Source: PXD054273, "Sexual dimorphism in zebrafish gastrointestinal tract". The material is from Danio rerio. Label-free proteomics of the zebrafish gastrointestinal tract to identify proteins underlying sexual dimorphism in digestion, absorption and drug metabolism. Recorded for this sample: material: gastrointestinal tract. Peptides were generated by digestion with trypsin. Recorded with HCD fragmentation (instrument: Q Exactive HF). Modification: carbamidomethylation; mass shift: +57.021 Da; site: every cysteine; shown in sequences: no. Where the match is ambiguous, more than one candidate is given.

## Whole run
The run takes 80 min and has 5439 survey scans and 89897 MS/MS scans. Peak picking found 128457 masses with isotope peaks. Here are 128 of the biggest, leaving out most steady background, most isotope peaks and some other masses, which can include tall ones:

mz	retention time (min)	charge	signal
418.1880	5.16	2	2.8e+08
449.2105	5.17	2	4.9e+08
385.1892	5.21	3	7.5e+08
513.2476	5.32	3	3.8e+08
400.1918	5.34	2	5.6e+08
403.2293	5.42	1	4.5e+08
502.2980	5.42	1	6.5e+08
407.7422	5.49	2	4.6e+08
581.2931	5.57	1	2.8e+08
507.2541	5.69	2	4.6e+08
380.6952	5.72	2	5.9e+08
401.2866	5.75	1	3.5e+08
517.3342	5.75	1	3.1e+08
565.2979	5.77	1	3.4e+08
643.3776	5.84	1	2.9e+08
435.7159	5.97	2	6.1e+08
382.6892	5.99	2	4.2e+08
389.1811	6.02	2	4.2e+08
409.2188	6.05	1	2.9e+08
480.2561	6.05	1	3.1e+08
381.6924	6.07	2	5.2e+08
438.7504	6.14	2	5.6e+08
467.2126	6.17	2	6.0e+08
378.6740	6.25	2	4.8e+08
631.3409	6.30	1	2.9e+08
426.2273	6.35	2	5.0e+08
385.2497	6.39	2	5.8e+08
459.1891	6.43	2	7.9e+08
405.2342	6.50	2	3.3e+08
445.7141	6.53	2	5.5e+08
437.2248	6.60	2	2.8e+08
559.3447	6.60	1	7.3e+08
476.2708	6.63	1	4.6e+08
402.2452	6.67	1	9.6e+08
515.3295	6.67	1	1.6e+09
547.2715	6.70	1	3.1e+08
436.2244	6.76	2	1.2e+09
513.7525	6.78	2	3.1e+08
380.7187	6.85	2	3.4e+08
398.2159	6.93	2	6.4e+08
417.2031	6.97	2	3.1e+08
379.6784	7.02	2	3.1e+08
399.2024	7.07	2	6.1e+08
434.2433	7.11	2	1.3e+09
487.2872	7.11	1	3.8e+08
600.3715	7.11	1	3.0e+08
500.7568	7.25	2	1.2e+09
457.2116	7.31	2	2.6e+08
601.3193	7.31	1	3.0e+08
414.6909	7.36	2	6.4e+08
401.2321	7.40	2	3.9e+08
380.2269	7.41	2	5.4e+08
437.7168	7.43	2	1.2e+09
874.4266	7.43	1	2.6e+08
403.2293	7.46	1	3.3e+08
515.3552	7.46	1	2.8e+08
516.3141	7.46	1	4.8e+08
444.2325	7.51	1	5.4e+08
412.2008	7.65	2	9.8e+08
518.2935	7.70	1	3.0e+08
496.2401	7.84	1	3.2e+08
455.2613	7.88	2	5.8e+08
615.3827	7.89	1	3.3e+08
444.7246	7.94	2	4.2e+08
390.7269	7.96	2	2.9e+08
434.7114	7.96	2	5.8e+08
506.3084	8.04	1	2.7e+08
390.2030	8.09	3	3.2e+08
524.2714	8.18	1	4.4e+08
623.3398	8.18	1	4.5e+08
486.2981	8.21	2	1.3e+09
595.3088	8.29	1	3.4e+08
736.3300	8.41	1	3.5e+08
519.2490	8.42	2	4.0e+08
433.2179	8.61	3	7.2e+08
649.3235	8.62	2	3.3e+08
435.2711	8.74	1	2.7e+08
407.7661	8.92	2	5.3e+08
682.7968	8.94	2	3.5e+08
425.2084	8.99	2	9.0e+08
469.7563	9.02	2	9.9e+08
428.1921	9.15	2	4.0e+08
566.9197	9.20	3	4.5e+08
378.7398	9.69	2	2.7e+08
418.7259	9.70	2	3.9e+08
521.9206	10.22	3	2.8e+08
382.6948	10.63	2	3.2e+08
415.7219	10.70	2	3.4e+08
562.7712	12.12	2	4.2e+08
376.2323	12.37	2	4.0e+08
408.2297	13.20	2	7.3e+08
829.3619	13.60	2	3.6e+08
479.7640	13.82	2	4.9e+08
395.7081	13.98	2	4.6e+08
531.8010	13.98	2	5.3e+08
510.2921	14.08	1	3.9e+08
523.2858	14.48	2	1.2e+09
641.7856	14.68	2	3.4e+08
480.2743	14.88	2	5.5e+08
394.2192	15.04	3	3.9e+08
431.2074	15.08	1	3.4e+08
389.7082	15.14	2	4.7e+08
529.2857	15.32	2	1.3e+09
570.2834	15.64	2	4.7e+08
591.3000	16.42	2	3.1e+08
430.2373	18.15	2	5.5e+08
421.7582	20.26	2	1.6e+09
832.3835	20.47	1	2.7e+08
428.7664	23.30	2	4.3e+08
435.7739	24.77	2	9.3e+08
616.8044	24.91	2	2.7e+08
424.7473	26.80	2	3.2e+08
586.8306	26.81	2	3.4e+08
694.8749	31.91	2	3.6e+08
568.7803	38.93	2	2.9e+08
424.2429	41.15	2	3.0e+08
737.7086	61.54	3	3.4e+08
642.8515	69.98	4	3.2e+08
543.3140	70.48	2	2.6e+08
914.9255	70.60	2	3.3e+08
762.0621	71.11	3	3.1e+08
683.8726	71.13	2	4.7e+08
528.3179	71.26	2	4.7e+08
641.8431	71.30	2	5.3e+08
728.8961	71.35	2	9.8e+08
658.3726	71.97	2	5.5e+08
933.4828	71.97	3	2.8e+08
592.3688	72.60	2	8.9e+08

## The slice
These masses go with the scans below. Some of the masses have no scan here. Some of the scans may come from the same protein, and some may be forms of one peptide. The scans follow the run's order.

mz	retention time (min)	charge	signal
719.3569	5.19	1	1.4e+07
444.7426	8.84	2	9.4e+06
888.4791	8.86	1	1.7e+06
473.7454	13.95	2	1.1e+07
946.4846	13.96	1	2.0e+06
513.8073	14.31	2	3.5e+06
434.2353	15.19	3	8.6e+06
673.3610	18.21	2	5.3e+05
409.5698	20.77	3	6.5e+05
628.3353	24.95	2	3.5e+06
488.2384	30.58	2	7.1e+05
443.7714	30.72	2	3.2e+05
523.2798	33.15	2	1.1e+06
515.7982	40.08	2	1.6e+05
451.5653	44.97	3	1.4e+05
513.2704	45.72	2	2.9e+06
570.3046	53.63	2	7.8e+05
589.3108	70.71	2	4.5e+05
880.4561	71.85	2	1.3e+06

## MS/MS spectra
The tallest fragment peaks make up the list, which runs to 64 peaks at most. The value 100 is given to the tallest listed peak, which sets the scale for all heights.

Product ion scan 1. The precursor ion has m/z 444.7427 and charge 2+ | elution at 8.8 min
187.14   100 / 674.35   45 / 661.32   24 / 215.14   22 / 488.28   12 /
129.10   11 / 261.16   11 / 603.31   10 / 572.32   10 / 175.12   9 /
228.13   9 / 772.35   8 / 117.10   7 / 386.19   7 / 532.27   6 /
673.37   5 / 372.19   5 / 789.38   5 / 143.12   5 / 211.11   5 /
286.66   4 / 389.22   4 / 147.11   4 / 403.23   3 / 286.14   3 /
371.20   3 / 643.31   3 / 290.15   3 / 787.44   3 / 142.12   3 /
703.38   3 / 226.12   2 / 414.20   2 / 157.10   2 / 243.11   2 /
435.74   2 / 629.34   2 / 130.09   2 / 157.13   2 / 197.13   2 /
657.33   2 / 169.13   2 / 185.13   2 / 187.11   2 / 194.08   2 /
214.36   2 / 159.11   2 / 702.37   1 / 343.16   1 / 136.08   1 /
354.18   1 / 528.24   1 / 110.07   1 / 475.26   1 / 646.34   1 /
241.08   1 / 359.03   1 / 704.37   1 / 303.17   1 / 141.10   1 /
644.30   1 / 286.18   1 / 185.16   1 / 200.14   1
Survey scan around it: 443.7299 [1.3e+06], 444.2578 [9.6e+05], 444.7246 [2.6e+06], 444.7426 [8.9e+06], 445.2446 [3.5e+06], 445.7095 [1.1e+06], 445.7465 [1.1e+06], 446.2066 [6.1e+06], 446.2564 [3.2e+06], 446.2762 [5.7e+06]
Annotated peaks: 147.11: y1 +K, 261.16: y2 +N, 389.22: y3 +Q, 488.28: y4 +V, 603.31: y5 +D, 674.35: y6 +A, 787.44: y7 +L, 215.14: b2 +TL, 286.18: b3 +A, 129.10: y1-H2O, 130.09: y1-NH3, 371.20: y3-H2O, 372.19: y3-NH3, 657.33: y6-NH3, 197.13: b2-H2O, 187.14: a2, 157.13: internal LA-CO, 185.13: internal LA, 200.14: internal VQ-CO, 228.13: internal VQ, 243.11: internal QN, 286.14: internal ADV, 343.16: internal DVQ, 414.20: internal ADVQ
Proposed sequence: TLADVQNK
Certainty: confident
Could also be: nothing close
Source protein: Peroxisomal membrane protein 2 (pxmp2, Q66HU7)

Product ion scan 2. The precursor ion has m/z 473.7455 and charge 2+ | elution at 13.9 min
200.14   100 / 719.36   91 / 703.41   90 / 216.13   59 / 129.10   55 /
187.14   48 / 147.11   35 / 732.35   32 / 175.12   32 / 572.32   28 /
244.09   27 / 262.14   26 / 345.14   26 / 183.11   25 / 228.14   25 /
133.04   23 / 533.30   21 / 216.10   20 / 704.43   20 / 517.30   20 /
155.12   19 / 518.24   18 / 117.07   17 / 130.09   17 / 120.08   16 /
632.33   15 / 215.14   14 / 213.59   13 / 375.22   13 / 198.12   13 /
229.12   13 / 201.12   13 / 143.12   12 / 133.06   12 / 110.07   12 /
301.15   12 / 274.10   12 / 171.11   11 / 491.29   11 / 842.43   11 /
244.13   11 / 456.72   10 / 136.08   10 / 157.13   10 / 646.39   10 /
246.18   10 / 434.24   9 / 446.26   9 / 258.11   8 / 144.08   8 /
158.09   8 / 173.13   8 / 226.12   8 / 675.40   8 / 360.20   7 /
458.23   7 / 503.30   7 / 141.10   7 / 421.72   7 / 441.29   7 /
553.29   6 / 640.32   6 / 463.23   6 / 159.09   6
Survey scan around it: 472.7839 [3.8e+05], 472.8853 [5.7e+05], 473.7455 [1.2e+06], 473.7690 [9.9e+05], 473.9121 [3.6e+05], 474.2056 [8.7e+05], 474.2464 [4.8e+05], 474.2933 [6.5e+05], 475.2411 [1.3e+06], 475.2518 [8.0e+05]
Annotated peaks: 147.11: y1 +K, 262.14: y2 +D, 375.22: y3 +I, 446.26: y4 +A, 517.30: y5 +A, 632.33: y6 +D, 719.36: y7 +S, 228.14: b2 +NL, 129.10: y1-H2O, 130.09: y1-NH3, 244.13: y2-H2O, 200.14: a2, 258.11: internal DAA, 274.10: internal SDA, 345.14: internal SDAA
Proposed sequence: NLSDAAIDK
Certainty: confident
Could also be: nothing close
Source protein: Sulfotransferase (sult3st2, Q1L875) (or a close relative)

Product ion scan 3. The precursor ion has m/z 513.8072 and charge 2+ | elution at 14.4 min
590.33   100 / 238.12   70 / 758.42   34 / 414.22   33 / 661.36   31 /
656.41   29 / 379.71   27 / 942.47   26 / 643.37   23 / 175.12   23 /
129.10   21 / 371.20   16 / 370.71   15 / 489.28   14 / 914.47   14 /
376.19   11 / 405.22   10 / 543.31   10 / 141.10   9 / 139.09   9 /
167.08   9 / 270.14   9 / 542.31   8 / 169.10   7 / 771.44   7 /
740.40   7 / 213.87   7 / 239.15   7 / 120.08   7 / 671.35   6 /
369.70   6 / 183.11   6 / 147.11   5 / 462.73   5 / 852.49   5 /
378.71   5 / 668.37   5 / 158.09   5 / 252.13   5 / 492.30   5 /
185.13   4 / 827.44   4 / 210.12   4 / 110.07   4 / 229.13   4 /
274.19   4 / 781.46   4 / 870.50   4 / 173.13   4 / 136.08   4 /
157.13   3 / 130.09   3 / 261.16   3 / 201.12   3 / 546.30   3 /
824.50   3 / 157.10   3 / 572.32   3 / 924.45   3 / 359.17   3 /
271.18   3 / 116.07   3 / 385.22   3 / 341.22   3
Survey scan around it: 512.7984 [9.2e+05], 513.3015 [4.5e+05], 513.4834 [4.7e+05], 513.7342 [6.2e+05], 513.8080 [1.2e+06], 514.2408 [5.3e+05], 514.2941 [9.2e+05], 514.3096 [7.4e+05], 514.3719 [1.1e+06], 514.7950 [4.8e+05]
Annotated peaks: 175.12: y1 +R, 656.41: y6, 771.44: y7 +D, 371.20: b3 +VRD, 668.37: b6 +PSL, 781.46: b7 +L, 852.49: b8 +A, 158.09: y1-NH3, 229.13: y2-NH3, 271.18: y5-H2O++, 239.15: b2-NH3, 824.50: a8
Proposed sequence: VRDPSLLAR
Certainty: leaning
Could also be: nothing close
Source protein: Peroxisomal membrane protein 2 (pxmp2, Q66HU7), if the peptide is right

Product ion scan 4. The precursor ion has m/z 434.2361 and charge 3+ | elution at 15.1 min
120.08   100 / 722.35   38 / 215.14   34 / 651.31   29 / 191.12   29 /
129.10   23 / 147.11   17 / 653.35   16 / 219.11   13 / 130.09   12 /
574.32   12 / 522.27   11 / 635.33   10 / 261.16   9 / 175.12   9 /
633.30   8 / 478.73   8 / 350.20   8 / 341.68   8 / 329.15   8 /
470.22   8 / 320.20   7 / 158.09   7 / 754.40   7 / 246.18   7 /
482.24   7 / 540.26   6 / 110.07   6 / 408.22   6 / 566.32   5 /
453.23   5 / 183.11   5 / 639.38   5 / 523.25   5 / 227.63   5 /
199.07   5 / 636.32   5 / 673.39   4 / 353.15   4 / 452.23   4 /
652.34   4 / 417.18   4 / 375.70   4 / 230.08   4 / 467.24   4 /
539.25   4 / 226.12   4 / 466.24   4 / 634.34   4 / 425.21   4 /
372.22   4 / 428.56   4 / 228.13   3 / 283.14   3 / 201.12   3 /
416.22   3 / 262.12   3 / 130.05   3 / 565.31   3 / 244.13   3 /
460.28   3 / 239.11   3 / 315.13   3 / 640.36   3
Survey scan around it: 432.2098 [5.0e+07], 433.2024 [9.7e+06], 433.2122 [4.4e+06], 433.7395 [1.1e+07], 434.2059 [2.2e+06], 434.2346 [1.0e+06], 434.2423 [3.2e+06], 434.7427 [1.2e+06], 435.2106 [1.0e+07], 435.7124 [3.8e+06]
Annotated peaks: 147.11: y1 +K, 246.18: y2 +V, 460.28: y4 +DV, 574.32: y5 +N, 673.39: y6 +V, 478.73: b8++, 129.10: y1-H2O, 130.09: y1-NH3, 482.24: b4-H2O, 470.22: b8-NH3++, 428.56: p-NH3+++
Proposed sequence: M(ox)KLE(-h2o)QVNDVVK
Certainty: tentative
Could also be: nothing close
Source protein: Alcohol dehydrogenase 8b isoform X1 (adh8b, A0AC58H0Q9), if the peptide is right

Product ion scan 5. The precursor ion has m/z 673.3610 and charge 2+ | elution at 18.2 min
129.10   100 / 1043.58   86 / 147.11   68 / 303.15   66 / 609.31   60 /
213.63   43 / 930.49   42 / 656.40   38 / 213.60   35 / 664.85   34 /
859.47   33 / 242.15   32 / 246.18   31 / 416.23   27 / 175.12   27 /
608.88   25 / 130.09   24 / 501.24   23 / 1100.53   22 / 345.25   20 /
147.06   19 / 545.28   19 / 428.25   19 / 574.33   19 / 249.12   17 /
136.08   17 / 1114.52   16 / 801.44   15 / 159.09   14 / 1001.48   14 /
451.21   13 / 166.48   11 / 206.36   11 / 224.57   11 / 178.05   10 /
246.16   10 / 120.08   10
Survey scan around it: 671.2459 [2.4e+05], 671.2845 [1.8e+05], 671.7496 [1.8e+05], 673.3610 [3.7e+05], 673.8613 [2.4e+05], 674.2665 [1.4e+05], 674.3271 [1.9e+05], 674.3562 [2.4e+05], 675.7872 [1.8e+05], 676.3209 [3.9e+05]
Annotated peaks: 147.11: y1 +K, 246.18: y2 +V, 345.25: y3 +V, 574.33: y5 +ND, 801.44: y7 +QV, 930.49: y8 +E, 1043.58: y9 +L, 303.15: b2 +(carb)-MK, 416.23: b3 +L, 545.28: b4 +E, 1001.48: b8, 501.24: b8++, 1100.53: b9 +V, 129.10: y1-H2O, 130.09: y1-NH3, 147.06: a1, 664.85: p-NH3++
Proposed sequence: (carb)-MKLEQVNDVVK
Certainty: fairly confident
Could also be: nothing close
Source protein: Alcohol dehydrogenase 8b isoform X1 (adh8b, A0AC58H0Q9)

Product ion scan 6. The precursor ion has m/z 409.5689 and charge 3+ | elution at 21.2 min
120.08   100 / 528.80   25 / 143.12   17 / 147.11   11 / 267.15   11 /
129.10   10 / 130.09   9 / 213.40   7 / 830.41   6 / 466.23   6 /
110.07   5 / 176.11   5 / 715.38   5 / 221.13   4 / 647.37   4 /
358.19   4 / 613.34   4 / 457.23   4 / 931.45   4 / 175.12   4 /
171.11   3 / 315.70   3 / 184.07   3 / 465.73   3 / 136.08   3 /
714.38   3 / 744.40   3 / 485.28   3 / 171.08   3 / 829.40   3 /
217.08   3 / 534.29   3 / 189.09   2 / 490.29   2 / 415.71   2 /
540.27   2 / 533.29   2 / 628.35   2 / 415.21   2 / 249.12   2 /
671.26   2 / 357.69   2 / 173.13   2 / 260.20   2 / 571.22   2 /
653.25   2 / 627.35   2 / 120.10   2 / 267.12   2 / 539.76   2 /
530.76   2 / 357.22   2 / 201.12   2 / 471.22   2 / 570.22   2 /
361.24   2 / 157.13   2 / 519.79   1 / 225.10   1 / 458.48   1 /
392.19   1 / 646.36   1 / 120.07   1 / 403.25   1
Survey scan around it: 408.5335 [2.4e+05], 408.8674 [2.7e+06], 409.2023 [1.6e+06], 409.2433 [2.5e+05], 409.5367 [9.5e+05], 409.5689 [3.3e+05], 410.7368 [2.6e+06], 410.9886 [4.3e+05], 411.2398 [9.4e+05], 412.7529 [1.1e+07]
Annotated peaks: no assignments
Proposed sequence: no peptide assigned

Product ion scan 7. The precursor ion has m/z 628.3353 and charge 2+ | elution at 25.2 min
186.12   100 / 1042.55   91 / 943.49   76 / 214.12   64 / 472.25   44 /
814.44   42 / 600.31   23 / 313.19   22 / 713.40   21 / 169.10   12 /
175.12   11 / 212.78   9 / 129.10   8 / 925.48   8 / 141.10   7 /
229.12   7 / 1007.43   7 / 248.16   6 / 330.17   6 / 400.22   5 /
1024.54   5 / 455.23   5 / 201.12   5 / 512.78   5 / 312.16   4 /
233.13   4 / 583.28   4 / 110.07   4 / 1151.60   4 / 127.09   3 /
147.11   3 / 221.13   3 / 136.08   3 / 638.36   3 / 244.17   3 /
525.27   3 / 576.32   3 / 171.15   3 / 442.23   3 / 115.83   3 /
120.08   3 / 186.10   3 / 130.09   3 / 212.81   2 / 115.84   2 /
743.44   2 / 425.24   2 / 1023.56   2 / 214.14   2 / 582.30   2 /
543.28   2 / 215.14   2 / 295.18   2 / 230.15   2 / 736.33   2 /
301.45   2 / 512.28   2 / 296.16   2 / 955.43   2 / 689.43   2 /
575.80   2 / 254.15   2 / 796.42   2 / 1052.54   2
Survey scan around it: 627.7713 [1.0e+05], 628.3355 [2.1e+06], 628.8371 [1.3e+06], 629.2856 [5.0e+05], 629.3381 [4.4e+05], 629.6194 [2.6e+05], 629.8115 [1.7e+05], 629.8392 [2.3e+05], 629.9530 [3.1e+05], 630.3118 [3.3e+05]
Annotated peaks: 175.12: y1 +R, 472.25: y4 +PAE, 600.31: y5 +Q, 713.40: y6 +L, 814.44: y7 +T, 943.49: y8 +E, 1042.55: y9 +V, 214.12: b2 +NV, 313.19: b3 +V, 442.23: b4 +E, 543.28: b5 +T, 455.23: y4-NH3, 582.30: y5-H2O, 583.28: y5-NH3, 925.48: y8-H2O, 1024.54: y9-H2O, 512.78: y9-H2O++, 295.18: b3-H2O, 296.16: b3-NH3, 525.27: b5-H2O, 638.36: b6-H2O, 186.12: a2, 141.10: internal PA-CO, 169.10: internal PA, 201.12: internal VE-CO, 229.12: internal VE, 312.16: internal VET-H2O, 330.17: internal VET
Proposed sequence: NVVETLQPAER
Certainty: confident
Could also be: nothing close
Source protein: Very-long-chain 3-oxoacyl-CoA reductase-A (hsd17b12a, Q6P3L6)

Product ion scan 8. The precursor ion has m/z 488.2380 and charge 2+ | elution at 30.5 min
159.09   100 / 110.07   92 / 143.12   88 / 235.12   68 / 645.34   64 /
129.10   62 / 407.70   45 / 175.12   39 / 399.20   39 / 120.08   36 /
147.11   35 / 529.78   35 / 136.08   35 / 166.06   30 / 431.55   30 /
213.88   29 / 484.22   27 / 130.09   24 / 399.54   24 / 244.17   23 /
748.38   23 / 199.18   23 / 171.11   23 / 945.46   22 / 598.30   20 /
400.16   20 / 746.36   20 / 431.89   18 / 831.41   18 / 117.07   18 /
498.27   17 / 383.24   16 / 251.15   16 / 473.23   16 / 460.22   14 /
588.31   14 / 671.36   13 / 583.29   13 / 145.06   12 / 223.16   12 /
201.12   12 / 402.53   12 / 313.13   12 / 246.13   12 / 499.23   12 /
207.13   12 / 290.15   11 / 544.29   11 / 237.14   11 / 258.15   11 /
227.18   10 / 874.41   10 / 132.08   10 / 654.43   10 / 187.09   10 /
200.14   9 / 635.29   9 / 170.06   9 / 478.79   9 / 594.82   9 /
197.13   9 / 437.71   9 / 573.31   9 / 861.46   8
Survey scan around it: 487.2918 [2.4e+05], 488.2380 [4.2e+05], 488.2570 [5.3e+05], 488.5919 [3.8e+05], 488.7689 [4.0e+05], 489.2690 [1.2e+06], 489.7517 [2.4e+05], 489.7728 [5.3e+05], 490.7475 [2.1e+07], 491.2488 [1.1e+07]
Annotated peaks: 147.11: y1 +K, 383.24: y3 +HV, 498.27: y4 +D, 645.34: y5 +F, 831.41: y6 +W, 145.06: b2 +GS, 129.10: y1-H2O, 130.09: y1-NH3, 407.70: y6-NH3++, 313.13: b3-H2O, 117.07: a2, 400.16: internal FDH, 499.23: internal FDHV, 110.07: imm(H), 120.08: imm(F), 159.09: imm(W)
Proposed sequence: GSWFDHVK
Certainty: confident
Could also be: nothing close
Source protein: Sulfotransferase (sult3st2, Q1L875)

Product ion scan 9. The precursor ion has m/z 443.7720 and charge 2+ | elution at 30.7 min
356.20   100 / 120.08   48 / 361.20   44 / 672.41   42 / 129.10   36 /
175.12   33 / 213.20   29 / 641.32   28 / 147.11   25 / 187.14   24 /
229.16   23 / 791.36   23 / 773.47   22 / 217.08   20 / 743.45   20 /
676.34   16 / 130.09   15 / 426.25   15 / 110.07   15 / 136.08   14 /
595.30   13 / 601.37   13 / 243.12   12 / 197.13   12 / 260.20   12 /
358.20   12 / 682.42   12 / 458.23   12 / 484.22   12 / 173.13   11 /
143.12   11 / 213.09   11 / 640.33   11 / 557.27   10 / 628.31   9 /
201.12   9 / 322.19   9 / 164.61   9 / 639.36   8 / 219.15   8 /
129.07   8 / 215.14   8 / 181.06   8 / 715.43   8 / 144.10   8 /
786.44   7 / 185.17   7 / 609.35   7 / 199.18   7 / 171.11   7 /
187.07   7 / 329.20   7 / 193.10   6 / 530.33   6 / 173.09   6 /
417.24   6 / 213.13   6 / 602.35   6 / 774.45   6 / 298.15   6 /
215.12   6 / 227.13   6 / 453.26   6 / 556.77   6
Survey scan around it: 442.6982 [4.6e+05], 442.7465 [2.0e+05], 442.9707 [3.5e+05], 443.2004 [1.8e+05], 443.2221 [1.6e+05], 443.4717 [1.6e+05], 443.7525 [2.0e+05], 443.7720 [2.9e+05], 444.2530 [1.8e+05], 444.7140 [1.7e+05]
Annotated peaks: 175.12: y1 +R, 417.24: y3 +LE, 530.33: y4 +L, 601.37: y5 +A, 672.41: y6 +A, 773.47: y7 +T, 215.14: b2 +IT, 197.13: b2-H2O, 187.14: a2
Proposed sequence: ITAALLER
Certainty: confident
Could also be: nothing close
Source protein: Disco-interacting protein 2 homolog B-A (dip2ba, Q6NVJ5)

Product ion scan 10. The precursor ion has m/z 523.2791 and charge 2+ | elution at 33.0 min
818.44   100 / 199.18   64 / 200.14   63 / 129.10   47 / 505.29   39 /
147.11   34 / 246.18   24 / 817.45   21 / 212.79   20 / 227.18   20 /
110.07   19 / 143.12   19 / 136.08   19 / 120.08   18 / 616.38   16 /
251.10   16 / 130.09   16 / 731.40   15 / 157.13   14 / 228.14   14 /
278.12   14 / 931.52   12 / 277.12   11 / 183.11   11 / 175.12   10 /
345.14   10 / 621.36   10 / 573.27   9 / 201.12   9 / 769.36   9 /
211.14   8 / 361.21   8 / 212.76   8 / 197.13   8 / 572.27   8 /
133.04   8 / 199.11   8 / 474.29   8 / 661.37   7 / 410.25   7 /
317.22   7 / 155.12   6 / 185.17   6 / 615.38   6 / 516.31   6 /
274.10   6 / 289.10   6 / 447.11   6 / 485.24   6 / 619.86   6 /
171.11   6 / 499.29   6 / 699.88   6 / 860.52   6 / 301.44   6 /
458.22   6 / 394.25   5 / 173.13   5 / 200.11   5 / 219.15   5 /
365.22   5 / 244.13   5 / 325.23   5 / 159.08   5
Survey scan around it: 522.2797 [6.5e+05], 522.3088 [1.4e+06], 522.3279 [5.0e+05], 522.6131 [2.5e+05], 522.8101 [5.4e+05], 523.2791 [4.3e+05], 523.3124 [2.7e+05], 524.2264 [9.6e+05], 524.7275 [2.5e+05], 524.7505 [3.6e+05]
Relative to scan 2, the neutral mass is about 99.07 Da heavier. The peaks in common include that scan's b2. Shifted by that mass: scan 2's y1 to 246.18 (y2 here), y2 to 361.21 (y3 here), y3 to 474.29 (y4 here), y6 to 731.40 (y7 here), y7 to 818.44 (y8 here).
Annotated peaks: 246.18: y2 +KV, 361.21: y3 +D, 474.29: y4 +I, 731.40: y7 +DAA, 818.44: y8 +S, 931.52: y9 +L, 228.14: b2 +NL, 572.27: b6, 200.14: a2, 274.10: internal SDA, 345.14: internal SDAA
Proposed sequence: NLSDAAIDKV
Certainty: confident
Could also be: nothing close
Source protein: Sulfotransferase (sult3st2, Q1L875) (or a close relative)

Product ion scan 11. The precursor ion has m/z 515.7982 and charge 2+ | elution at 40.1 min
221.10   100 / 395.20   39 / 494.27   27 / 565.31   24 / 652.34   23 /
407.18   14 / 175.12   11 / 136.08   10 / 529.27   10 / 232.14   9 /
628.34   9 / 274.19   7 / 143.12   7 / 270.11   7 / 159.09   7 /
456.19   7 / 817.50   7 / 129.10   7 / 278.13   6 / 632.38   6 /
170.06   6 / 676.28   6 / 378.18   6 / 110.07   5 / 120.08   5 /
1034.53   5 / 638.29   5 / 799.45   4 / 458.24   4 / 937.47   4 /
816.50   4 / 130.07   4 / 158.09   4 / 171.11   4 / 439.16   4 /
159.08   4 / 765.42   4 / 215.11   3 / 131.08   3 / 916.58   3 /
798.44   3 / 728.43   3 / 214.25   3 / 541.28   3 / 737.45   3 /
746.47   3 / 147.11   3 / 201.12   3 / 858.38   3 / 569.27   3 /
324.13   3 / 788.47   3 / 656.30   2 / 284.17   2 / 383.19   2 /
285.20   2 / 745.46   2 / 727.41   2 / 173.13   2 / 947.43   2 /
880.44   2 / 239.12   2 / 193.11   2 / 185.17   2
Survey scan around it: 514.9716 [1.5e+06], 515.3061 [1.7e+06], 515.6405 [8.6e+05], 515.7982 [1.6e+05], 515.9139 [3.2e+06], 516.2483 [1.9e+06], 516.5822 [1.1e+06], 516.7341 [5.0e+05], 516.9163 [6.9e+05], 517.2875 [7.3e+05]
Annotated peaks: 175.12: y1 +R, 232.14: y2 +G, 788.47: y8, 799.45: b8, 158.09: y1-NH3, 215.11: y2-NH3
Proposed sequence: IEGLLSVSGR
Certainty: fairly confident
Could also be: nothing close
Source protein: Disco-interacting protein 2 homolog B-A (dip2ba, Q6NVJ5)

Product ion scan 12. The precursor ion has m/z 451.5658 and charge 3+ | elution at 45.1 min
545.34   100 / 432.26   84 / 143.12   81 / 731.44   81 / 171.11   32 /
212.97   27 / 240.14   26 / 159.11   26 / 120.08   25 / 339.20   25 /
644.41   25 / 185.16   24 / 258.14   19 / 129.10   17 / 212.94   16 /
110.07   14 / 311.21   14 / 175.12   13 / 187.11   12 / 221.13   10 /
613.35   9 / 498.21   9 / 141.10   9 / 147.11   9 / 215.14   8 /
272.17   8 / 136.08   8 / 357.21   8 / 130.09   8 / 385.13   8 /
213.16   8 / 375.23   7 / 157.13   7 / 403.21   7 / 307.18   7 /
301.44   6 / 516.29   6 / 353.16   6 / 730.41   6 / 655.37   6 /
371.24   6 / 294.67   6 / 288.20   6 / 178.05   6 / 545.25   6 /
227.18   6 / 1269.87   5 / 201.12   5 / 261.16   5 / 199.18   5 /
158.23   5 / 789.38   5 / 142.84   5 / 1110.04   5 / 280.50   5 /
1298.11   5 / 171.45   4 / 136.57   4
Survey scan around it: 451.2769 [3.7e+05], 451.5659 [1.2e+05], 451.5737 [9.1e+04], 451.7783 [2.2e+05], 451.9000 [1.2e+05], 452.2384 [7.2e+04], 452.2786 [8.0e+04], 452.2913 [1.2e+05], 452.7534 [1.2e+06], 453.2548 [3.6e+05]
Annotated peaks: 175.12: y1 +R, 272.17: y2 +P, 403.21: y3 +M, 516.29: y4 +L, 613.35: y5 +P, 307.18: y5++, 385.13: b3 +CSH, 498.21: b4 +L, 110.07: imm(H)
Proposed sequence: CSHLLEPLMPR
Certainty: fairly confident
Could also be: nothing close
Source protein: Sulfotransferase (sult3st2, Q1L875)

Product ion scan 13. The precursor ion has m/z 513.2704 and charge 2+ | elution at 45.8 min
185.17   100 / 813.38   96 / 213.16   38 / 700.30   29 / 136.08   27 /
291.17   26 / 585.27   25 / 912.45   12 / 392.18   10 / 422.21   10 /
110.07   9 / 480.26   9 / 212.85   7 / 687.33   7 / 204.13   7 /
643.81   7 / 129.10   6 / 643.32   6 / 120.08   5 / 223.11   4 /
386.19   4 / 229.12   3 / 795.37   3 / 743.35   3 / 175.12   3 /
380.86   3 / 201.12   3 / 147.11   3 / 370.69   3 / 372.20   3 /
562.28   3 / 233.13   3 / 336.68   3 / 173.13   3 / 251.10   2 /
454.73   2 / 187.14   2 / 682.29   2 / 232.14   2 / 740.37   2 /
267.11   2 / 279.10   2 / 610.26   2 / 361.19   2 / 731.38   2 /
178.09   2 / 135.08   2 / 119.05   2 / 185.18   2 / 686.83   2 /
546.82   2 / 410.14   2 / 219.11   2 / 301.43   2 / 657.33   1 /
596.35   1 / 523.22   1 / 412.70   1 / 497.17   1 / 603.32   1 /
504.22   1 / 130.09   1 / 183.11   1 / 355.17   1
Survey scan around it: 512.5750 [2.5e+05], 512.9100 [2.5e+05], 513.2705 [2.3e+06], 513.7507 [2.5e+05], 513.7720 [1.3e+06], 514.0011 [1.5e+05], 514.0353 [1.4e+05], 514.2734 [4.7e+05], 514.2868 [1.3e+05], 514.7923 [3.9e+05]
Annotated peaks: 147.11: y1 +K, 204.13: y2 +G, 291.17: y3 +S, 422.21: y4 +M, 585.27: y5 +Y, 700.30: y6 +D, 813.38: y7 +L, 912.45: y8 +V, 213.16: b2 +LV, 129.10: y1-H2O, 130.09: y1-NH3, 682.29: y6-H2O, 795.37: y7-H2O, 185.17: a2, 201.12: internal LD-CO, 229.12: internal LD, 251.10: internal DY-CO, 279.10: internal DY, 392.18: internal LDY, 410.14: internal DYM, 497.17: internal DYMS, 523.22: internal LDYM, 136.08: imm(Y)
Proposed sequence: LVLDYMSGK
Certainty: confident
Could also be: nothing close
Source protein: Alcohol dehydrogenase 8b isoform X1 (adh8b, A0AC58H0Q9)

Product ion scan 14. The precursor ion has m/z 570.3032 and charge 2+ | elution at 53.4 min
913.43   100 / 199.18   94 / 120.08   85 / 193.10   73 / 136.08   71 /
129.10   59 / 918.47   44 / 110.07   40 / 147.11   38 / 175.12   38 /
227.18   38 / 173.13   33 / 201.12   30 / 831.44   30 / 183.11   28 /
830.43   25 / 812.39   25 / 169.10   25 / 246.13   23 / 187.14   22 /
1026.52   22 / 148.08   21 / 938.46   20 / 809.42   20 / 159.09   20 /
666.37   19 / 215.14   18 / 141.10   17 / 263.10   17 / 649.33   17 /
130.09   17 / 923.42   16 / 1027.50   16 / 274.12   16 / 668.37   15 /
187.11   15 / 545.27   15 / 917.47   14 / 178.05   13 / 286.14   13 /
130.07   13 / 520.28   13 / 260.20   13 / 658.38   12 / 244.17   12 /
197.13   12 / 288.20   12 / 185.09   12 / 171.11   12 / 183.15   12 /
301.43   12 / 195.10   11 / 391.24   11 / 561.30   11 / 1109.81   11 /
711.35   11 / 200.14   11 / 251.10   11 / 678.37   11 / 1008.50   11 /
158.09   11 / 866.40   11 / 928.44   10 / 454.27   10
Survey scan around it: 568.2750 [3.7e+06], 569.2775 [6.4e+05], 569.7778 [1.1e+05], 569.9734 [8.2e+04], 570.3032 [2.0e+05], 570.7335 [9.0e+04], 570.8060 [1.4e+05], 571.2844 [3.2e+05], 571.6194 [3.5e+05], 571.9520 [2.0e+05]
Annotated peaks: 147.11: y1 +K, 260.20: y2 +I, 391.24: y3 +M, 520.28: y4 +E, 649.33: y5 +E, 812.39: y6 +Y, 913.43: y7 +T, 1026.52: y8 +L, 227.18: b2 +IL, 129.10: y1-H2O, 130.09: y1-NH3, 1008.50: y8-H2O, 199.18: a2, 561.30: p-H2O++, 136.08: imm(Y)
Proposed sequence: ILTYEEMIK
Certainty: confident
Could also be: nothing close
Source protein: Sulfotransferase (sult3st2, Q1L875)

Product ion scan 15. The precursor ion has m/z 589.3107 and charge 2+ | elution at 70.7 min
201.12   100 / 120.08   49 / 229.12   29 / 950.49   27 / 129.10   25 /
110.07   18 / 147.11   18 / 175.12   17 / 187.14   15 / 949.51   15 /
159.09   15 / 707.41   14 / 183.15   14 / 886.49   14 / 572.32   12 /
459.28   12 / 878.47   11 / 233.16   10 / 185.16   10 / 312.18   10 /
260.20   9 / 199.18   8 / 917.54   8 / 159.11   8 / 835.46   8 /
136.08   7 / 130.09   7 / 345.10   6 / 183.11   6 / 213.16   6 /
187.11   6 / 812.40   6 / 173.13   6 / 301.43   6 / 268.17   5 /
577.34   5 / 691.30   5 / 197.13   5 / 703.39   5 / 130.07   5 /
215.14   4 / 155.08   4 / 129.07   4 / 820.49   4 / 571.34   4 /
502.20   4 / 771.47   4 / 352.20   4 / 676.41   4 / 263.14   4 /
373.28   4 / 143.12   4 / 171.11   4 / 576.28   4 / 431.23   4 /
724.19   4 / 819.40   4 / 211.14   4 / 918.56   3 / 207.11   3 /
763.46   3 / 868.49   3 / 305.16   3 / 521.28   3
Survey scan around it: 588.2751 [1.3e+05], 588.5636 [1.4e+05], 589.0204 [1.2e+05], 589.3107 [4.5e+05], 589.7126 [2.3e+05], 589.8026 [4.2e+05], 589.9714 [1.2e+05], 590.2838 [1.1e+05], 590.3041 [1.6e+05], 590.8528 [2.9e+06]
Annotated peaks: 147.11: y1 +K, 260.20: y2 +L, 577.34: y5 +SMV, 676.41: y6 +V, 878.47: y8 +DS, 949.51: y9 +A, 229.12: b2 +DL, 129.10: y1-H2O, 130.09: y1-NH3, 201.12: a2, 431.23: internal SMVL
Proposed sequence: DLADSVSMVLK
Certainty: fairly confident
Could also be: nothing close
Source protein: N-alpha-acetyltransferase 15, NatA auxiliary subunit b (naa15b, A0A0R4I9S5)

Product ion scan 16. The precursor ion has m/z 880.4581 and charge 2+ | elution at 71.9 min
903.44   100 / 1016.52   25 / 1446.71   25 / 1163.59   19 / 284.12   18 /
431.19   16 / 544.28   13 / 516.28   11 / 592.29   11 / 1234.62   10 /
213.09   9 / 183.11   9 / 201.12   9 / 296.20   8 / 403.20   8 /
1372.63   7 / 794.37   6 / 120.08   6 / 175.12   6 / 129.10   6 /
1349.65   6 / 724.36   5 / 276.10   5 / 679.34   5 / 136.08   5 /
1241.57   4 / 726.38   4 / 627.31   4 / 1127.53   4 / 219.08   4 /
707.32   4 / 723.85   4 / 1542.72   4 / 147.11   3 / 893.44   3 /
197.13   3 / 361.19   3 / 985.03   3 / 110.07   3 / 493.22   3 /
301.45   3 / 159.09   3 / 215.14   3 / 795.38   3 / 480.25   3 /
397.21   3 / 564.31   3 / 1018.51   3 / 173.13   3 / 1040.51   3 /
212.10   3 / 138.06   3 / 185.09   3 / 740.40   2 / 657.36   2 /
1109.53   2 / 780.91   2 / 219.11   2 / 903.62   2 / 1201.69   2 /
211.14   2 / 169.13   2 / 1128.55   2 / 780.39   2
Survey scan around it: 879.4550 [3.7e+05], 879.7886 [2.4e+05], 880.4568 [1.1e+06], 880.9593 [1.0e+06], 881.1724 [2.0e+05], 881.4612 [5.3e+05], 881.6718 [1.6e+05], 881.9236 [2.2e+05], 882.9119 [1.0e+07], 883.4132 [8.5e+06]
Annotated peaks: 175.12: y1 +R, 493.22: y4 +CSA, 592.29: y5 +V, 707.32: y6 +D, 903.44: y8 +PV, 1016.52: y9 +L, 1163.59: y10 +F, 1234.62: y11 +A, 1349.65: y12 +D, 1446.71: y13 +P, 723.85: y13++, 780.39: y14++ +L, 201.12: b2 +VT, 183.11: b2-H2O, 296.20: b3-H2O, 726.38: b7-H2O, 173.13: a2, 169.13: internal PV-CO, 185.09: internal PD-CO, 197.13: internal PV, 211.14: internal LP, 213.09: internal PD, 215.14: internal TL, 219.11: internal AF, 284.12: internal PDA, 397.21: internal LPDA, 431.19: internal PDAF, 544.28: internal PDAFL, 120.08: imm(F), 724.36: y13++ isotope
Proposed sequence: VTLPDAFLPVDVCSAR
Certainty: confident
Could also be: nothing close
Source protein: Autophagy-related protein 9 (atg9a, F1QCA8)

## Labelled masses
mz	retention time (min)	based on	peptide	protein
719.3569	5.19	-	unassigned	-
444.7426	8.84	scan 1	TLADVQNK	pxmp2
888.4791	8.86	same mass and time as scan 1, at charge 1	TLADVQNK	pxmp2
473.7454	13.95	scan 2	NLSDAAIDK	sult3st2 (or a close relative)
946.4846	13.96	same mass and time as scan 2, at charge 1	NLSDAAIDK	sult3st2 (or a close relative)
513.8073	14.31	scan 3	VRDPSLLAR (uncertain)	pxmp2, if the peptide is right
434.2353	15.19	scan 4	M(ox)KLE(-h2o)QVNDVVK (only a guess)	adh8b, if the peptide is right
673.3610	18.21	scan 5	(carb)-MKLEQVNDVVK	adh8b
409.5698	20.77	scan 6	unassigned	-
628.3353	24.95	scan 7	NVVETLQPAER	hsd17b12a
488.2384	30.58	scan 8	GSWFDHVK	sult3st2
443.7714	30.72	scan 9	ITAALLER	dip2ba
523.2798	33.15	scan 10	NLSDAAIDKV	sult3st2 (or a close relative)
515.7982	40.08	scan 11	IEGLLSVSGR	dip2ba
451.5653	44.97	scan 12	CSHLLEPLMPR	sult3st2
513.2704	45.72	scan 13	LVLDYMSGK	adh8b
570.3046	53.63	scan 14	ILTYEEMIK	sult3st2
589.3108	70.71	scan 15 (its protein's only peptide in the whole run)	DLADSVSMVLK	naa15b (rests on one peptide)
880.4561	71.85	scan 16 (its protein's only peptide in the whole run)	VTLPDAFLPVDVCSAR	atg9a (rests on one peptide)

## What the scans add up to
- Scans 2, 8, 10, 12 and 14: 5 peptides of Sulfotransferase (sult3st2, Q1L875). These scans cover residues 106-116, 169-176, 189-197 and 213-222 of its 299 residues. 2 of the peptides could also come from a close relative.
- Scans 5 and 13: 2 peptides of Alcohol dehydrogenase 8b isoform X1 (adh8b, A0AC58H0Q9). These scans cover residues 331-339 and 350-360 of its 376 residues. Scan 4 may belong here too.
- Scans 9 and 11: 2 peptides of Disco-interacting protein 2 homolog B-A (dip2ba, Q6NVJ5). These scans cover residues 813-822 and 1035-1042 of its 1577 residues.